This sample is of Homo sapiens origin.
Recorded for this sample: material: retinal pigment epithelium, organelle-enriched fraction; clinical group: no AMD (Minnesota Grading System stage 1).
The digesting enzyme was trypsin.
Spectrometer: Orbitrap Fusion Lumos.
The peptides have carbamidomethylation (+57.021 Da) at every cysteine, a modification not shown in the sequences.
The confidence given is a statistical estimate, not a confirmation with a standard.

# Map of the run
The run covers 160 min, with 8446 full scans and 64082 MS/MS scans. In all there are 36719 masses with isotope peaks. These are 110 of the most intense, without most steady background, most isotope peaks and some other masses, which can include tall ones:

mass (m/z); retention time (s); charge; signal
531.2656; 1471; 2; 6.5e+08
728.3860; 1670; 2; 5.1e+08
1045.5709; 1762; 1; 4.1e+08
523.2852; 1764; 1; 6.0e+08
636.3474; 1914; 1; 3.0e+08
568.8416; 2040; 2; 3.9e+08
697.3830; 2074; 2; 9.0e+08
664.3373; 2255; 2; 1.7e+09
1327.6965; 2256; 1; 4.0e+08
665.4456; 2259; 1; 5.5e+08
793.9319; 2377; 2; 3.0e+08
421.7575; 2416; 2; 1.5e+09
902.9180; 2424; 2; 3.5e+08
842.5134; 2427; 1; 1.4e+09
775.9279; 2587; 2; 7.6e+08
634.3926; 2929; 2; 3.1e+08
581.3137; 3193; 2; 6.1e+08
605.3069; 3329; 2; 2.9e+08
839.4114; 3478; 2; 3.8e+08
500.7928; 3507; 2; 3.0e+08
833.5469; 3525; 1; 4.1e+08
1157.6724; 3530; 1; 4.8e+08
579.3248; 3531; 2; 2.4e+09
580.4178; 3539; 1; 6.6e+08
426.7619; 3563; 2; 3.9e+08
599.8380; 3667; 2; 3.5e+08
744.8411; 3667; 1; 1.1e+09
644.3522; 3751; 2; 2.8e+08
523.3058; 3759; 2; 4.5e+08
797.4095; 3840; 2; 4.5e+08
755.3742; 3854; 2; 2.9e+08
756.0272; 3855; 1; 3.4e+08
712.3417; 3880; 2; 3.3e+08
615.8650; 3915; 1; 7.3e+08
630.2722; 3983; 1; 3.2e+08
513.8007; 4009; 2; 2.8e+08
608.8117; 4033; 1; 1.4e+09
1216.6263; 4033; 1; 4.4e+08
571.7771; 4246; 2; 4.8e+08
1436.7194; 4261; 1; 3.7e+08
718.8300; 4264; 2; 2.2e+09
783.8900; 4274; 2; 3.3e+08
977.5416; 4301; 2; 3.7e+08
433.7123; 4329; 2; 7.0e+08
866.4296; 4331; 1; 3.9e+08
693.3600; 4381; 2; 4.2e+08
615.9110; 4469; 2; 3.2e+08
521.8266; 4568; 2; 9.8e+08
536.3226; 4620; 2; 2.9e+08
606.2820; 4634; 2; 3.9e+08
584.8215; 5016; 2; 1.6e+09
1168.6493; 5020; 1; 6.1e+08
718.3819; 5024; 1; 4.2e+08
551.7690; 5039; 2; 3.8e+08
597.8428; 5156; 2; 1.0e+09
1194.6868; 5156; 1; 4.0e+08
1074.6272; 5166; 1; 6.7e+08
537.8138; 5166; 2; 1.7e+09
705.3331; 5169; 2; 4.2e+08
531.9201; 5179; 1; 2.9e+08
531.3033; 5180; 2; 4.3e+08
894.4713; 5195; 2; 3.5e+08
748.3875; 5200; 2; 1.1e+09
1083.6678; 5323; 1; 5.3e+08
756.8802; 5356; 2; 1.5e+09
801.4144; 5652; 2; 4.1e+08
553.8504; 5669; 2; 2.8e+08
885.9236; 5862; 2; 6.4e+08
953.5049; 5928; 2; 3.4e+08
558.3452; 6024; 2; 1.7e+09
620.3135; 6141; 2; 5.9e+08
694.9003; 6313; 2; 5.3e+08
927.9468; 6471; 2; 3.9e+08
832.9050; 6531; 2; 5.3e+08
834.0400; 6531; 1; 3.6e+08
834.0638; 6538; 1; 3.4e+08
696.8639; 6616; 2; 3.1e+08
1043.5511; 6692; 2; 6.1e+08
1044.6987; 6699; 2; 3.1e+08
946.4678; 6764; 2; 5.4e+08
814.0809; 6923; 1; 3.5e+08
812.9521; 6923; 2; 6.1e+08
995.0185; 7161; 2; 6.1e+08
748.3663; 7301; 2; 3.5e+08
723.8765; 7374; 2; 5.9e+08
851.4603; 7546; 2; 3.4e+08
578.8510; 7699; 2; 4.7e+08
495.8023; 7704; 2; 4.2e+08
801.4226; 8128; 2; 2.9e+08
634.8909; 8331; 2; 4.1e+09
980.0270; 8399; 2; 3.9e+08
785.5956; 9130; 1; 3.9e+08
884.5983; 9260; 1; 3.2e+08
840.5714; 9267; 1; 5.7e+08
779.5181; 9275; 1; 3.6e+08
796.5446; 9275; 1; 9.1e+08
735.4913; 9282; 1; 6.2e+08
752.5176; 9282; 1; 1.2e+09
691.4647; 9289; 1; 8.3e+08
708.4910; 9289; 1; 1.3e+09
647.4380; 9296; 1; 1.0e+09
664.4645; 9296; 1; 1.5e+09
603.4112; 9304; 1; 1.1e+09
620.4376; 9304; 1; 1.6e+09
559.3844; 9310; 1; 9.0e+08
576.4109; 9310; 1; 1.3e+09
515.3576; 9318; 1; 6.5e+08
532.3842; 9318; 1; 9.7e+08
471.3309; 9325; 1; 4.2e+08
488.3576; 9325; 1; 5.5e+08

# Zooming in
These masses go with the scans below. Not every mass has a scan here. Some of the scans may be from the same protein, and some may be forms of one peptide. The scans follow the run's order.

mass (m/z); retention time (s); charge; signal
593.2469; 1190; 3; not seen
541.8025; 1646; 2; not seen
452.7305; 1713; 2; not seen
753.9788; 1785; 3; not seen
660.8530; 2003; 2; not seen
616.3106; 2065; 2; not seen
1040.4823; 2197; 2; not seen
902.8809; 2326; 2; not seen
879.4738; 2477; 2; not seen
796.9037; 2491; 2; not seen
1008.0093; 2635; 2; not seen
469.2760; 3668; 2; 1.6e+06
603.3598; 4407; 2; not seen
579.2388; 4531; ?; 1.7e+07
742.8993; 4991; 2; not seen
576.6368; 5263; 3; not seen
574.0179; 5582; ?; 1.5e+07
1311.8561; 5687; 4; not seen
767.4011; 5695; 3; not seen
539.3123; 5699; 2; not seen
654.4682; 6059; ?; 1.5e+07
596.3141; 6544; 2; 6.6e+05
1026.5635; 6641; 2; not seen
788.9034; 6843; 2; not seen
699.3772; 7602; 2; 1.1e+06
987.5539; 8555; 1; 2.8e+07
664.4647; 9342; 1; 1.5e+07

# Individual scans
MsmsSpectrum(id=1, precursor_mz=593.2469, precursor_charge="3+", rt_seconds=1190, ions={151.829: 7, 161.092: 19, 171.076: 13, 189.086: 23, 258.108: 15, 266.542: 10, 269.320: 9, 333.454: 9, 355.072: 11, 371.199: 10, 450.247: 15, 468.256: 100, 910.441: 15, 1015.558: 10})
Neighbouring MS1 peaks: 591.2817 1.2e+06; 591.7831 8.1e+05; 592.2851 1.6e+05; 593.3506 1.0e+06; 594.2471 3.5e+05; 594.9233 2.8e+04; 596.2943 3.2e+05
Identified fragments: 371.199 -> y3; 468.256 -> y4; 910.441 -> y8; 189.086 -> b2; 450.247 -> y4-H2O; 171.076 -> b2-H2O; 258.108 -> b3-H2O; 161.092 -> a2
Best match: STSSETDCNDNVPSHK
Confidence: 0.90
From: GRB2-associated-binding protein 1 (GAB1, Q13480)

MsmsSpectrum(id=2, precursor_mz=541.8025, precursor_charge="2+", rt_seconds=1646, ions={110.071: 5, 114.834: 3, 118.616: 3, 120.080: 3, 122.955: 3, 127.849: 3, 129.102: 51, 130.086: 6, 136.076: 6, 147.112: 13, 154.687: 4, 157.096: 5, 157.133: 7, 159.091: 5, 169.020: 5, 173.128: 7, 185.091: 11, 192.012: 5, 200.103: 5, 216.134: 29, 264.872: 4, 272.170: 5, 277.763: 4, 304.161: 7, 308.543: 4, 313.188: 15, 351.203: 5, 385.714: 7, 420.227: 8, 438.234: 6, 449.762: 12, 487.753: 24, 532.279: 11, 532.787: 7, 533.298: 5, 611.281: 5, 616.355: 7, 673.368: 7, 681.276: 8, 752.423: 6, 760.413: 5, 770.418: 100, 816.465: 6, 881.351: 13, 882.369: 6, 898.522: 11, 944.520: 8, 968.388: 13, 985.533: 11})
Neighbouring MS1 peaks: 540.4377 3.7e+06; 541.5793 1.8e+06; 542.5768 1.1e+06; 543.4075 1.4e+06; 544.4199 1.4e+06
Identified fragments: 147.112 -> y1; 420.227 -> y3; 616.355 -> y5; 673.368 -> y6; 770.418 -> y7; 385.714 -> y7(2+); 898.522 -> y8; 449.762 -> y8(2+); 985.533 -> y9; 185.091 -> b2; 313.188 -> b3; 129.102 -> y1-H2O; 130.086 -> y1-NH3; 752.423 -> y7-H2O; 157.096 -> a2; 533.298 -> precursor-NH3(2+); 216.134 -> internal-SK; 351.203 -> internal-PGPV; 438.234 -> internal-PGPVS; 159.091 -> immonium W
Best match: PSKPGPVSWK
Confidence: 0.99
From: Protein SCO1 homolog, mitochondrial (SCO1, O75880)

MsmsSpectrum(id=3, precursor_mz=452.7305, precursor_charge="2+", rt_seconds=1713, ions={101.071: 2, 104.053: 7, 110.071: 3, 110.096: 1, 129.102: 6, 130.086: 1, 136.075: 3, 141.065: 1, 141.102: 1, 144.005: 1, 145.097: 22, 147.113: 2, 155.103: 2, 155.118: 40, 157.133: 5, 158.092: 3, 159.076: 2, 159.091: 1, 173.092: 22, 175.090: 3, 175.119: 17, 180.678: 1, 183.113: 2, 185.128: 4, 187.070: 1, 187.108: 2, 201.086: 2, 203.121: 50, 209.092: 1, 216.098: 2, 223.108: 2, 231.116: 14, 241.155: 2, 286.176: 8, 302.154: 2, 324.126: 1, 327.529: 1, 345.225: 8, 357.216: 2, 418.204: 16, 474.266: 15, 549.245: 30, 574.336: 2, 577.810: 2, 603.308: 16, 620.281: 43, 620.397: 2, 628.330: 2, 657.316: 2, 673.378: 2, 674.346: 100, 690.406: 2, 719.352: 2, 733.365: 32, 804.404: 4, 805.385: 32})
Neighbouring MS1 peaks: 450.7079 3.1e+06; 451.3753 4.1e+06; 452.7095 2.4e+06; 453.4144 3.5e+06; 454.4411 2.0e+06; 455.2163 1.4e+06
Identified fragments: 175.119 -> y1; 345.225 -> y3; 474.266 -> y4; 603.308 -> y5; 674.346 -> y6; 805.385 -> y7; 231.116 -> b2; 302.154 -> b3; 158.092 -> y1-NH3; 657.316 -> y6-NH3; 203.121 -> a2; 159.076 -> internal-EG-CO; 187.070 -> internal-EG; 201.086 -> internal-AE; 104.053 -> immonium M
Best match: VMAEEGLR
Confidence: 0.99
From: Phosphatidylserine lipase ABHD16A (ABHD16A, O95870)
Probable co-eluting peptide: TALAMGADR (2+, m/z 453.23): 173.092 -> b2; 286.176 -> b3; 357.216 -> b4; 418.204 -> y4; 549.245 -> y5; 620.281 -> y6; 733.365 -> y7; 804.404 -> y8

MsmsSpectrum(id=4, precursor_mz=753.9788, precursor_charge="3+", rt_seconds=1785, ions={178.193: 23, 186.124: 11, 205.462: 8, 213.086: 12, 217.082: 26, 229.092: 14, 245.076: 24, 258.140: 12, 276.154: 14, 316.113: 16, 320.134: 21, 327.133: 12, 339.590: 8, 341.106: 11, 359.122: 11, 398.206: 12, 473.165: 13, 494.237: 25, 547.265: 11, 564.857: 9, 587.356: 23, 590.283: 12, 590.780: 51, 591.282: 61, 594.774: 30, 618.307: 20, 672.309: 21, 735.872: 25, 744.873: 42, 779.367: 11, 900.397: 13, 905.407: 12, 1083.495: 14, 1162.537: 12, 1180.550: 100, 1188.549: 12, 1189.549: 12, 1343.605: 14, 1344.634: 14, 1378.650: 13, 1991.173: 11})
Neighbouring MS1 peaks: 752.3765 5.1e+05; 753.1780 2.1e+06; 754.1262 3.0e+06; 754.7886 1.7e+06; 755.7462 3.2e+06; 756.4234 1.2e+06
Identified fragments: 276.154 -> y2; 547.265 -> y5; 618.307 -> y6; 1083.495 -> y10; 1180.550 -> y11; 590.780 -> y11(2+); 1343.605 -> y12; 672.309 -> y12(2+); 245.076 -> b2; 359.122 -> b3; 473.165 -> b4; 258.140 -> y2-H2O; 1162.537 -> y11-H2O; 341.106 -> b3-H2O; 217.082 -> a2; 213.086 -> internal-PD; 229.092 -> internal-NN; 316.113 -> internal-EDA; 591.282 -> y11(2+) M+1
Best match: DENNEEDAYPDNVHAAAEEK
Confidence: 0.90
From: Cationic amino acid transporter 2 (SLC7A2, P52569)

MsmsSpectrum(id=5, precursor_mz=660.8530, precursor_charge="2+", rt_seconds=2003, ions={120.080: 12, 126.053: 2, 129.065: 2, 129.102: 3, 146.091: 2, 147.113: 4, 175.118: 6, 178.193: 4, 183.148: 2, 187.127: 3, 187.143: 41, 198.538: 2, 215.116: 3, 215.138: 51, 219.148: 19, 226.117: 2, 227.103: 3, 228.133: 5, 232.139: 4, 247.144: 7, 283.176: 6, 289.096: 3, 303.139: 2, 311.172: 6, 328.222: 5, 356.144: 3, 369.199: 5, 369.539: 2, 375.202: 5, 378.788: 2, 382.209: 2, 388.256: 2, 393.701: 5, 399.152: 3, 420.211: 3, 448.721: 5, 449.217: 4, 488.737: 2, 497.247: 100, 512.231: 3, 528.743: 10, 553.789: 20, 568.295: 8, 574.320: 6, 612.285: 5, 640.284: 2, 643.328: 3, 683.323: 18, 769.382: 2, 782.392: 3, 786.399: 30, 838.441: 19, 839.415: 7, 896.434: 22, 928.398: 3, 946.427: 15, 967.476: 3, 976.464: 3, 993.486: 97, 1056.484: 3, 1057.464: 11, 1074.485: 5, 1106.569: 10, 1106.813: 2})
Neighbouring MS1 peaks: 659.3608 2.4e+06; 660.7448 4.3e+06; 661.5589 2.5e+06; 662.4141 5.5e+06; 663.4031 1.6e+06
Identified fragments: 175.118 -> y1; 232.139 -> y2; 369.199 -> y3; 612.285 -> y5; 683.323 -> y6; 782.392 -> y7; 839.415 -> y8; 420.211 -> y8(2+); 896.434 -> y9; 448.721 -> y9(2+); 993.486 -> y10; 497.247 -> y10(2+); 1106.569 -> y11; 553.789 -> y11(2+); 215.138 -> b2; 328.222 -> b3; 215.116 -> y2-NH3; 976.464 -> y10-NH3; 488.737 -> y10-NH3(2+); 187.143 -> a2; 228.133 -> internal-GVA; 311.172 -> internal-PGGV; 382.209 -> internal-PGGVA
Best match: TILPGGVADQHGR
Confidence: 0.99
From: Multiple PDZ domain protein (MPDZ, O75970)

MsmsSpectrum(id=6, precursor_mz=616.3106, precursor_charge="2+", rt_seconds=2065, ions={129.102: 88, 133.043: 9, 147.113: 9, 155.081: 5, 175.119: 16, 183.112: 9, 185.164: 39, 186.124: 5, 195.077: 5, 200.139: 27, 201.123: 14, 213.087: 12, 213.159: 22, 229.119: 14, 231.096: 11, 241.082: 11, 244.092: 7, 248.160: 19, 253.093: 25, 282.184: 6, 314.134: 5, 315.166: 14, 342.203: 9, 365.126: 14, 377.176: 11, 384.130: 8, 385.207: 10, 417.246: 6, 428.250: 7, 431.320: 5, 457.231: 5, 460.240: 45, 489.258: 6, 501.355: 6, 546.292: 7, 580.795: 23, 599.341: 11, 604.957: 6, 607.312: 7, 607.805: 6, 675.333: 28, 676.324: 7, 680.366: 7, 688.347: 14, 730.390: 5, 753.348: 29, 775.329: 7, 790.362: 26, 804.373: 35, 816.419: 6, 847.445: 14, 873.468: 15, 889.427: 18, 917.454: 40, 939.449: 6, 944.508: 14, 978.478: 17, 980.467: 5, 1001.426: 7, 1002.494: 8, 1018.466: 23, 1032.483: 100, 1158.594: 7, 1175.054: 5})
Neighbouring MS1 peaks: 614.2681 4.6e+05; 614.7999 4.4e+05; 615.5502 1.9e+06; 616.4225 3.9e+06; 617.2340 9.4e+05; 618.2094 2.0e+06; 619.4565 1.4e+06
Identified fragments: 175.119 -> y1; 417.246 -> y3; 546.292 -> y4; 675.333 -> y5; 804.373 -> y6; 917.454 -> y7; 1032.483 -> y8; 580.795 -> y9(2+); 200.139 -> b2; 315.166 -> b3; 428.250 -> b4; 183.112 -> b2-NH3; 607.312 -> precursor-H2O(2+)
Best match: AKDLEEELER
Confidence: 0.99
From: Melanoma inhibitory activity protein 2 (MIA2, Q96PC5) (or a close relative)

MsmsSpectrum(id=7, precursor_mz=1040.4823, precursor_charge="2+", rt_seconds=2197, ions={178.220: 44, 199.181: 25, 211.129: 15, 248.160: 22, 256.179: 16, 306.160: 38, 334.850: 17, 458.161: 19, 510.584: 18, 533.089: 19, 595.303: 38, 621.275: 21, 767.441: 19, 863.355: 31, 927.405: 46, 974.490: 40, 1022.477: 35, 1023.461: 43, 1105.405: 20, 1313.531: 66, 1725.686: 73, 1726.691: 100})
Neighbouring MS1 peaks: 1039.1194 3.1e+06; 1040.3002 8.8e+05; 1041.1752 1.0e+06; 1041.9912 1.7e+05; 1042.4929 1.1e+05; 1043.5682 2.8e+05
Identified fragments: 248.160 -> y2; 621.275 -> y5; 1313.531 -> y11; 1725.686 -> y15; 863.355 -> y15(2+); 927.405 -> y16(2+); 767.441 -> b7; 199.181 -> a2; 1726.691 -> y15 M+1
Best match: LLKPGEEPSEYTDEEDTK
Confidence: 0.90
From: Membrane-associated progesterone receptor component 2 (PGRMC2, O15173)

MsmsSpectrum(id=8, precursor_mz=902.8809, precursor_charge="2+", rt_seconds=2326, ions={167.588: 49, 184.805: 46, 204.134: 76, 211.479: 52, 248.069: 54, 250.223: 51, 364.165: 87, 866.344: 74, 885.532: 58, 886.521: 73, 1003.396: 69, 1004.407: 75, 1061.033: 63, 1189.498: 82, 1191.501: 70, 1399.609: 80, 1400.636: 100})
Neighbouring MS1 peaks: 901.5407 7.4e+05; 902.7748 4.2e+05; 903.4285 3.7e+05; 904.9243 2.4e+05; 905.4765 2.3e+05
Identified fragments: 204.134 -> y2; 364.165 -> y3; 866.344 -> y7; 1003.396 -> y8; 1189.498 -> y9; 1399.609 -> y11; 248.069 -> b2; 1004.407 -> y8 M+1
Best match: SCASPLWHCDQVCGK
Confidence: 0.99
From: NF-X1-type zinc finger protein NFXL1 (NFXL1, Q6ZNB6)

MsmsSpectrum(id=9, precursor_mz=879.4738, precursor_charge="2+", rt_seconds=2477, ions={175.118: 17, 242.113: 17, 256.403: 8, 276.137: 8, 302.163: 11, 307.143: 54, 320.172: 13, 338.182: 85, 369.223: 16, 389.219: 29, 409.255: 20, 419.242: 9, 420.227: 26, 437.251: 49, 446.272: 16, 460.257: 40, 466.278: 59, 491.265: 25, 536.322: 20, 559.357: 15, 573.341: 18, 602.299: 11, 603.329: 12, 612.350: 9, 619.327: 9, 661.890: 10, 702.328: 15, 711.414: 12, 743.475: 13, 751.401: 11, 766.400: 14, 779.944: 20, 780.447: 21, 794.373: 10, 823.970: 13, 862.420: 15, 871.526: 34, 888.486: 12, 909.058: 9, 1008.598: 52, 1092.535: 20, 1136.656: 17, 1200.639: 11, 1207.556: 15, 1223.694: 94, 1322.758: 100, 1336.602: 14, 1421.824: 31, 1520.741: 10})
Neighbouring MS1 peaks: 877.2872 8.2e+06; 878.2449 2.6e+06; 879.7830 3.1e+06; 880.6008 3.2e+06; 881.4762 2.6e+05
Identified fragments: no ion series assigned
Best match: none found

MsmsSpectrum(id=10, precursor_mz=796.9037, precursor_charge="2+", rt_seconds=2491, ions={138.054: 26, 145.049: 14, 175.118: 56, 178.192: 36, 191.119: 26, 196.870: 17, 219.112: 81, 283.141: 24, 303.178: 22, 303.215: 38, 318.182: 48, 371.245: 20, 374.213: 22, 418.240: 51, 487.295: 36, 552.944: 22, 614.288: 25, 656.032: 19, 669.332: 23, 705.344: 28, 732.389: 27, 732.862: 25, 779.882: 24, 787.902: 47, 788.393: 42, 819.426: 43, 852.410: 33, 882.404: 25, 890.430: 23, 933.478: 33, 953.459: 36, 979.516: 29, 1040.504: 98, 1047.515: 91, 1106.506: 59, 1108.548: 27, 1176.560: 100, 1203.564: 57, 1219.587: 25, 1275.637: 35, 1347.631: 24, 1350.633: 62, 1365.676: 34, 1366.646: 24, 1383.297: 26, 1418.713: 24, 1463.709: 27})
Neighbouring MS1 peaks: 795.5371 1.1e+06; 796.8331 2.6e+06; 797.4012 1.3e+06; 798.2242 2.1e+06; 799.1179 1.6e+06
Identified fragments: 175.118 -> y1; 303.178 -> y2; 374.213 -> y3; 732.389 -> y7; 819.426 -> y8; 933.478 -> y9; 1047.515 -> y10; 1176.560 -> y11; 1275.637 -> y12; 219.112 -> b2; 318.182 -> b3; 1219.587 -> b12; 1418.713 -> b14; 191.119 -> a2; 787.902 -> precursor-H2O(2+); 788.393 -> precursor-NH3(2+)
Best match: FAVVENNSSAVTAQR
Confidence: 0.99
From: 1-phosphatidylinositol 4,5-bisphosphate phosphodiesterase epsilon-1 (PLCE1, Q9P212)
Probable co-eluting peptide: KLFYSTFATDDRK (2+, m/z 796.41): 303.215 -> y2; 418.240 -> y3; 1040.504 -> y9; 1203.564 -> y10; 1350.633 -> y11; 1463.709 -> y12

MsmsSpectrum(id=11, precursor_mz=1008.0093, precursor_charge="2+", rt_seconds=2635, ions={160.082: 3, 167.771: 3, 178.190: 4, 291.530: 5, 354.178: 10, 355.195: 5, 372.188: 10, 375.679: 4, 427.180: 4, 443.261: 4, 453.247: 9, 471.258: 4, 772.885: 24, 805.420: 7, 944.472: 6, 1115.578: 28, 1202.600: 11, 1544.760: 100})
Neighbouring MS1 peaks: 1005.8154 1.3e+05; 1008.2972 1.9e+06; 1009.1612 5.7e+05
Identified fragments: 805.420 -> y9; 1115.578 -> y13; 1202.600 -> y14; 1544.760 -> y18; 772.885 -> y18(2+); 372.188 -> b5; 471.258 -> b6; 944.472 -> y11-NH3; 354.178 -> b5-H2O; 453.247 -> b6-H2O; 443.261 -> a6; 355.195 -> internal-AVPS
Best match: GSVGAVPSGTSPGGVATTAAAGSR
Confidence: 0.60
From: NF-X1-type zinc finger protein NFXL1 (NFXL1, Q6ZNB6), if the peptide is right

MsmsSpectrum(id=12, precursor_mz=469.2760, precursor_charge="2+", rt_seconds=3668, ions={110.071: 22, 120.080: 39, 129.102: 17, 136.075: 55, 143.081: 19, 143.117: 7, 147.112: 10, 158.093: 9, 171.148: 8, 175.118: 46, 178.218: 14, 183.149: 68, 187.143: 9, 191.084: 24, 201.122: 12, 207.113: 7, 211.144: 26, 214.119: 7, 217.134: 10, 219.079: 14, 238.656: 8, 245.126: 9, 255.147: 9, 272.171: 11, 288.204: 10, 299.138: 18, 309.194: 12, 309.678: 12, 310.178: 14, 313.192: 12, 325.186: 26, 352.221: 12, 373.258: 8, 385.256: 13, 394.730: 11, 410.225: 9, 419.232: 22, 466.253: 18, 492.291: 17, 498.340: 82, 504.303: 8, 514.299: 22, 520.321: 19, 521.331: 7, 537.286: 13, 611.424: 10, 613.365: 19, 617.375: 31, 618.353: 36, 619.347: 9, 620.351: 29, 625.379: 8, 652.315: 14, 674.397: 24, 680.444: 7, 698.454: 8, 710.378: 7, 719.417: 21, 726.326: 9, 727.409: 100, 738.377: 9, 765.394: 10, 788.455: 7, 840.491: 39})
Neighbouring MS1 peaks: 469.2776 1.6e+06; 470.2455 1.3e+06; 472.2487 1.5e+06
Identified fragments: 175.118 -> y1; 272.171 -> y2; 385.256 -> y3; 514.299 -> y4; 613.365 -> y5; 727.409 -> y6; 840.491 -> y7; 211.144 -> b2; 325.186 -> b3; 158.093 -> y1-NH3; 255.147 -> y2-NH3; 710.378 -> y6-NH3; 183.149 -> a2
Best match: PLNVELPR
Confidence: 0.99
From: Protein-serine O-palmitoleoyltransferase porcupine (PORCN, Q9H237)

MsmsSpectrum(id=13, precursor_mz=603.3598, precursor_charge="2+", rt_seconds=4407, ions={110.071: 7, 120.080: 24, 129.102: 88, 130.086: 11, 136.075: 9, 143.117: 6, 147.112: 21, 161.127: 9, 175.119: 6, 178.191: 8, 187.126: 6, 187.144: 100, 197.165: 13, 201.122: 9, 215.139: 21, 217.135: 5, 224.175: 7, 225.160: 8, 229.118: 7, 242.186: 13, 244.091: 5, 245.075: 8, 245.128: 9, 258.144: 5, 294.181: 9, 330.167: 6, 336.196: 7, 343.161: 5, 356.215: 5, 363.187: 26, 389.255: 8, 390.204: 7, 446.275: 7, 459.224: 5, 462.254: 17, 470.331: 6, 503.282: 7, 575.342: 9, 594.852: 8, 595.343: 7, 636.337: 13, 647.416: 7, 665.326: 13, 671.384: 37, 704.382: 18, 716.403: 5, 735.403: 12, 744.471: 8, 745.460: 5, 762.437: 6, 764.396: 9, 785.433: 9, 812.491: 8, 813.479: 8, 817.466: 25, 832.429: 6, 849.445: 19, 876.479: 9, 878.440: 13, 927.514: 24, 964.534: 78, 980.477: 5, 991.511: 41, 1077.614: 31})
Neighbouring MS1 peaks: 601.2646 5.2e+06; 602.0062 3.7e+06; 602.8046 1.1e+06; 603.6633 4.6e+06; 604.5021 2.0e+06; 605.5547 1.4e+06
Identified fragments: 147.112 -> y1; 363.187 -> y3; 462.254 -> y4; 575.342 -> y5; 704.382 -> y6; 817.466 -> y7; 964.534 -> y8; 1077.614 -> y9; 242.186 -> b2; 389.255 -> b3; 744.471 -> b6; 129.102 -> y1-H2O; 130.086 -> y1-NH3; 258.144 -> y2-H2O; 224.175 -> b2-H2O; 225.160 -> b2-NH3; 594.852 -> precursor-NH3(2+); 356.215 -> internal-LEI; 390.204 -> internal-FLE; 503.282 -> internal-LFLE; 120.080 -> immonium F
Best match: KLFLEIVSEK
Confidence: 0.99
From: Monoacylglycerol lipase ABHD6 (ABHD6, Q9BV23)

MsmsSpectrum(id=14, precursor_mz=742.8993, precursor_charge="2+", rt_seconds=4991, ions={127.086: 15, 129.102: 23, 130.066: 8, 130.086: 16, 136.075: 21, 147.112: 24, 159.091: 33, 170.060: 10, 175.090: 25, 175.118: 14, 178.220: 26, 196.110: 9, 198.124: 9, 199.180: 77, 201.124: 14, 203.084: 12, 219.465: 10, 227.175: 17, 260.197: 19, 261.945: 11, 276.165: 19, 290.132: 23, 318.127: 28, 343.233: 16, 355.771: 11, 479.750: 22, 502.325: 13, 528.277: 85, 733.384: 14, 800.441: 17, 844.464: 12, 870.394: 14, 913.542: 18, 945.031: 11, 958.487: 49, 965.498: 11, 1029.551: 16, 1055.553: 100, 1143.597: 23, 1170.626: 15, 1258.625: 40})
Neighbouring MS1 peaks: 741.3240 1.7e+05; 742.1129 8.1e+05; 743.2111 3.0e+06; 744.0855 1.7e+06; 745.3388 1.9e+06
Identified fragments: 147.112 -> y1; 260.197 -> y2; 502.325 -> y4; 1029.551 -> y9; 1143.597 -> y11; 1258.625 -> y12; 227.175 -> b2; 870.394 -> b9; 129.102 -> y1-H2O; 130.086 -> y1-NH3; 199.180 -> a2
Best match: ILDGGGQNDILEIK
Confidence: 0.99
From: Phospholipid-transporting ATPase ABCA1 (ABCA1, O95477)

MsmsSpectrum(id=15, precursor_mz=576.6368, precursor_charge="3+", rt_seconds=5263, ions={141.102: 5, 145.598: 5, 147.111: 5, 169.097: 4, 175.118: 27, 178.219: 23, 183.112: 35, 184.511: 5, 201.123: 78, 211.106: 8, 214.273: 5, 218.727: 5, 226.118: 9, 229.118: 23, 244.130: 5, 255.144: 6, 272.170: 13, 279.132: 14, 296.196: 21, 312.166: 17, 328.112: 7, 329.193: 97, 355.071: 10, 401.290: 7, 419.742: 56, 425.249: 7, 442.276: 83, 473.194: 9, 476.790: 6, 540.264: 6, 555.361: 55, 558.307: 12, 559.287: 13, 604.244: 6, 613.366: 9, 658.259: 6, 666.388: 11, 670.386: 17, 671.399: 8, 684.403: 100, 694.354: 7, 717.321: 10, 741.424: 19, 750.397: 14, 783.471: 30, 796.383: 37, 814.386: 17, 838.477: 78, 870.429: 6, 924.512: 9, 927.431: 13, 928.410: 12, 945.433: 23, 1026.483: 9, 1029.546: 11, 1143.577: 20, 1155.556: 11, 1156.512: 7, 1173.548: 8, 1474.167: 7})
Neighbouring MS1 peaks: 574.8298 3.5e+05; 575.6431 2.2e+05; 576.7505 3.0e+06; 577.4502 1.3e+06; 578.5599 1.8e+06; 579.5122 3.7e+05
Identified fragments: 175.118 -> y1; 272.170 -> y2; 329.193 -> y3; 442.276 -> y4; 555.361 -> y5; 684.403 -> y6; 783.471 -> y7; 1029.546 -> y9; 1143.577 -> y10; 750.397 -> y13(2+); 229.118 -> b2; 814.386 -> b7; 945.433 -> b8; 1173.548 -> b10; 255.144 -> y2-NH3; 312.166 -> y3-NH3; 425.249 -> y4-NH3; 666.388 -> y6-H2O; 211.106 -> b2-H2O; 796.383 -> b7-H2O; 928.410 -> b8-NH3; 1026.483 -> b9-H2O; 1156.512 -> b10-NH3; 201.123 -> a2; 244.130 -> internal-DK; 473.194 -> internal-DKND
Best match: EVLDKNDMVELLGPR
Confidence: 0.99
From: Mitochondrial inner membrane m-AAA protease component AFG3L2 (AFG3L2, Q9Y4W6)

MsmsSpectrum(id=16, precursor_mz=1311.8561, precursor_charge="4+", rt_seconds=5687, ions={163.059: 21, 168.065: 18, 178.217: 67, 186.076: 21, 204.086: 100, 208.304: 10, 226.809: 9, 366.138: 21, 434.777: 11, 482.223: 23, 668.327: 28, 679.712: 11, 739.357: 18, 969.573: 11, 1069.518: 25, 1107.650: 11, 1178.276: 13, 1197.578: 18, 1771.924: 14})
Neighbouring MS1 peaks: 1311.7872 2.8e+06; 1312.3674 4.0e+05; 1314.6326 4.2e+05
Identified fragments: no ion series assigned
Best match: no peptide assigned

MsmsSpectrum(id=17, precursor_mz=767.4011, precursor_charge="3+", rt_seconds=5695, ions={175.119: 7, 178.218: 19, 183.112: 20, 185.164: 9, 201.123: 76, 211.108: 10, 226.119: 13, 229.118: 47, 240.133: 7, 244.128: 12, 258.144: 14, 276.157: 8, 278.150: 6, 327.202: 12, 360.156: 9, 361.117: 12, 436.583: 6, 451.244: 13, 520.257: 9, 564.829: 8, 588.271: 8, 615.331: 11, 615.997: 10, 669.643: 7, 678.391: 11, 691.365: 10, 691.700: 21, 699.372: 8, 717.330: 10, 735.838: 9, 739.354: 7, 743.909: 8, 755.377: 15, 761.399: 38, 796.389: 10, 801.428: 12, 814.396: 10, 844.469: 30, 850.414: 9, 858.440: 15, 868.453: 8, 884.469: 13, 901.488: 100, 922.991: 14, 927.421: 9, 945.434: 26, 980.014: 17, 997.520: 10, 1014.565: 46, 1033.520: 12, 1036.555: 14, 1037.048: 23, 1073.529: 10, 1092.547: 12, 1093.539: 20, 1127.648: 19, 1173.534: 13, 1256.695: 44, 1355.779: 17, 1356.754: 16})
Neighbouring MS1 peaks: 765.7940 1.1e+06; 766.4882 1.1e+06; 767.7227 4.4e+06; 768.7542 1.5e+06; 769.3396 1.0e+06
Against scan 15, this peptide measures about 572.29 Da heavier. Recurring here: that scan's b2, b7, b8 and b10. Moved by the same mass: scan 15's y2 to 844.469 (y7 here), y3 to 901.488 (y8 here), y4 to 1014.565 (y9 here), y5 to 1127.648 (y10 here), y6 to 1256.695 (y11 here).
Identified fragments: 276.157 -> y2; 844.469 -> y7; 901.488 -> y8; 451.244 -> y8(2+); 1014.565 -> y9; 1127.648 -> y10; 1256.695 -> y11; 1355.779 -> y12; 678.391 -> y12(2+); 743.909 -> y13(2+); 801.428 -> y14(2+); 858.440 -> y15(2+); 980.014 -> y17(2+); 1036.555 -> y18(2+); 229.118 -> b2; 699.372 -> b6; 814.396 -> b7; 945.434 -> b8; 1173.534 -> b10; 258.144 -> y2-H2O; 884.469 -> y8-NH3; 211.108 -> b2-H2O; 796.389 -> b7-H2O; 927.421 -> b8-H2O; 691.365 -> b12-H2O(2+); 201.123 -> a2; 761.399 -> precursor-H2O(3+); 244.128 -> internal-DK; 361.117 -> internal-NDM; 1037.048 -> y18(2+) M+1
Best match: EVLDKNDMVELLGPRPFAEK
Confidence: 0.99
From: Mitochondrial inner membrane m-AAA protease component AFG3L2 (AFG3L2, Q9Y4W6)

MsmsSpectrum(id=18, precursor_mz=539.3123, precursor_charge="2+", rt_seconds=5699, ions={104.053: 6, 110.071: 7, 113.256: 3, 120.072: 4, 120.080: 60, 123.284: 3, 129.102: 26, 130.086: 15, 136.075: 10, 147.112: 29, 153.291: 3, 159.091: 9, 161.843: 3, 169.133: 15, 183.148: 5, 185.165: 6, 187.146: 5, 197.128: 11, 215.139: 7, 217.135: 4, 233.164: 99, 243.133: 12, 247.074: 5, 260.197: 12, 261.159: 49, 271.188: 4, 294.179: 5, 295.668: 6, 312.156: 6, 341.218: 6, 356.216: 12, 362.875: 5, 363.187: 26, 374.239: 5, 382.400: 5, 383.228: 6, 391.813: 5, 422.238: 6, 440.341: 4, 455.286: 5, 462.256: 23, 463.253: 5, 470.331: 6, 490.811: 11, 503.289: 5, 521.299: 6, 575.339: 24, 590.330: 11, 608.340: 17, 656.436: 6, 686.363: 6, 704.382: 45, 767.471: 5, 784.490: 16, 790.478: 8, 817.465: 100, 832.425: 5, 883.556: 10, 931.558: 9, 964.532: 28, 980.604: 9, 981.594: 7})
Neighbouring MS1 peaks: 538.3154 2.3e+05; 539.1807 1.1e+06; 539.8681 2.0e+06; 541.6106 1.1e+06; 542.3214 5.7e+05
Compared with scan 13, this peptide measures about 128.09 Da lighter. The peaks in common include that scan's y1, y3, y4, y5, y6, y7 and y8. Shifted by that mass: scan 13's b3 to 261.159 (b2 here).
Identified fragments: 147.112 -> y1; 363.187 -> y3; 462.256 -> y4; 575.339 -> y5; 704.382 -> y6; 817.465 -> y7; 964.532 -> y8; 261.159 -> b2; 374.239 -> b3; 503.289 -> b4; 129.102 -> y1-H2O; 130.086 -> y1-NH3; 686.363 -> y6-H2O; 233.164 -> a2; 215.139 -> internal-LE-CO; 243.133 -> internal-LE; 356.216 -> internal-LEI; 455.286 -> internal-LEIV; 120.080 -> immonium F
Best match: LFLEIVSEK
Confidence: 0.99
From: Monoacylglycerol lipase ABHD6 (ABHD6, Q9BV23)

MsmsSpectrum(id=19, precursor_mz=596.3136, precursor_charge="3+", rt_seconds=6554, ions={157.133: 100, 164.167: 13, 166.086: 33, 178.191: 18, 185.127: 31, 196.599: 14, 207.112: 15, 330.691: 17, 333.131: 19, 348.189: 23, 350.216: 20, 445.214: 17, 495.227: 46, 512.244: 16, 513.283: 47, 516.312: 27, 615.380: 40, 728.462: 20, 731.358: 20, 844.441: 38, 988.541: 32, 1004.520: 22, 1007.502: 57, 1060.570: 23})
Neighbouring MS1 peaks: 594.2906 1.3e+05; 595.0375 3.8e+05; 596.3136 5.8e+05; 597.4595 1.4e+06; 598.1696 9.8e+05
Identified fragments: no ion series assigned
Best match: no reliable match

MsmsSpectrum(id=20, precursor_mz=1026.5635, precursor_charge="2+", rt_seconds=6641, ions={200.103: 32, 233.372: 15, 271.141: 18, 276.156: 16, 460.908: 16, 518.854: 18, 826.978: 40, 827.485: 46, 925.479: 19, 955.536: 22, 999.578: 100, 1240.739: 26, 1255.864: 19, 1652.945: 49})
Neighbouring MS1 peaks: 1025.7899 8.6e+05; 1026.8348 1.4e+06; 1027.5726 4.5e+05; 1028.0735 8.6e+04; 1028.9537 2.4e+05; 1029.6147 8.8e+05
Identified fragments: 276.156 -> y2; 999.578 -> y9; 1240.739 -> y11; 1652.945 -> y15; 826.978 -> y15(2+); 955.536 -> y18(2+); 200.103 -> b3; 271.141 -> b4; 925.479 -> b10; 827.485 -> y15(2+) M+1
Best match: AAGAEPDSILKPELLSAIEK
Confidence: 0.90
From: UBX domain-containing protein 6 (UBXN6, Q9BZV1)

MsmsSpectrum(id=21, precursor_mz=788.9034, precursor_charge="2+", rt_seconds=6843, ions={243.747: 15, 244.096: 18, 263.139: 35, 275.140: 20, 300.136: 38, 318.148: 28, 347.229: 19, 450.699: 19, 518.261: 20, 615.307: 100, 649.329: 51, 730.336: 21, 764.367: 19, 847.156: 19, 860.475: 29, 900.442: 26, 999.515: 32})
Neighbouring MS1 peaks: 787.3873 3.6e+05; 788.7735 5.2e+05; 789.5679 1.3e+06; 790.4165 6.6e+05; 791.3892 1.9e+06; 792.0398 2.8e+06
Identified fragments: 518.261 -> y6; 615.307 -> y7; 730.336 -> y8; 900.442 -> y10; 999.515 -> y11; 318.148 -> b3; 300.136 -> b3-H2O
Best match: MSVFIVGIDPN(deam)GAAGK
Confidence: 0.80
From: Multiple PDZ domain protein (MPDZ, O75970), if the peptide is right

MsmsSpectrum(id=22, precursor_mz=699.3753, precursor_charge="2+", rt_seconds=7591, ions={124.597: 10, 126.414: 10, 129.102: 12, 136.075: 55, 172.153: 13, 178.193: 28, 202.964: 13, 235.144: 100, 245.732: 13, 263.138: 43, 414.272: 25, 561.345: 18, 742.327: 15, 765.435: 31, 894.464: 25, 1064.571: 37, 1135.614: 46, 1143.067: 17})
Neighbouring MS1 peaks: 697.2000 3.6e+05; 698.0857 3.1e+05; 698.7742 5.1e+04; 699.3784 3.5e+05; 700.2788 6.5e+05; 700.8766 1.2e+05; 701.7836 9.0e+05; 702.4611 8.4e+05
Identified fragments: 414.272 -> y4; 561.345 -> y5; 765.435 -> y7; 894.464 -> y8; 1064.571 -> y10; 1135.614 -> y11; 263.138 -> b2; 129.102 -> y1-H2O; 235.144 -> a2; 136.075 -> immonium Y
Best match: YVAGIEGFFGPLK
Confidence: 0.99
From: Protein sel-1 homolog 3 (SEL1L3, Q68CR1)

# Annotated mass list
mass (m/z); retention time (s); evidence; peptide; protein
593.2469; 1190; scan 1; STSSETDCNDNVPSHK; GAB1
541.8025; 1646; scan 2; PSKPGPVSWK; SCO1
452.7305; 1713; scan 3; VMAEEGLR; ABHD16A
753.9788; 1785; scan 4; DENNEEDAYPDNVHAAAEEK; SLC7A2
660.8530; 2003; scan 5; TILPGGVADQHGR; MPDZ
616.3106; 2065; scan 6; AKDLEEELER; MIA2 (or a close relative)
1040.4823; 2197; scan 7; LLKPGEEPSEYTDEEDTK; PGRMC2
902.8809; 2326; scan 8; SCASPLWHCDQVCGK; NFXL1
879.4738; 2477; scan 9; unknown; -
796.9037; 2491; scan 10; FAVVENNSSAVTAQR; PLCE1
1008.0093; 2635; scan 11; GSVGAVPSGTSPGGVATTAAAGSR (uncertain); NFXL1, if the peptide is right
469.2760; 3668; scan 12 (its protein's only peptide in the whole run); PLNVELPR; PORCN (rests on one peptide)
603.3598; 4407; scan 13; KLFLEIVSEK; ABHD6
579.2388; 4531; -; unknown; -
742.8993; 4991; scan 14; ILDGGGQNDILEIK; ABCA1
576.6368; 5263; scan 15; EVLDKNDMVELLGPR; AFG3L2
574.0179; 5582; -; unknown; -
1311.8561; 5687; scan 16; unknown; -
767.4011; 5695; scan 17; EVLDKNDMVELLGPRPFAEK; AFG3L2
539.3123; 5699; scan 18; LFLEIVSEK; ABHD6
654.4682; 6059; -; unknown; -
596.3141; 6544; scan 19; unknown; -
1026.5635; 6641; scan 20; AAGAEPDSILKPELLSAIEK; UBXN6
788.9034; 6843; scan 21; MSVFIVGIDPN(deam)GAAGK (uncertain); MPDZ, if the peptide is right
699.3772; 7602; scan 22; YVAGIEGFFGPLK; SEL1L3
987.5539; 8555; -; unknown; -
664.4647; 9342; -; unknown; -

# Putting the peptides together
- Scans 13 and 18: 2 peptides of Monoacylglycerol lipase ABHD6 (ABHD6, Q9BV23). These scans cover residues 245-254 of its 337 residues.
- Scans 15 and 17: 2 peptides of Mitochondrial inner membrane m-AAA protease component AFG3L2 (AFG3L2, Q9Y4W6). These scans cover residues 734-753 of its 797 residues.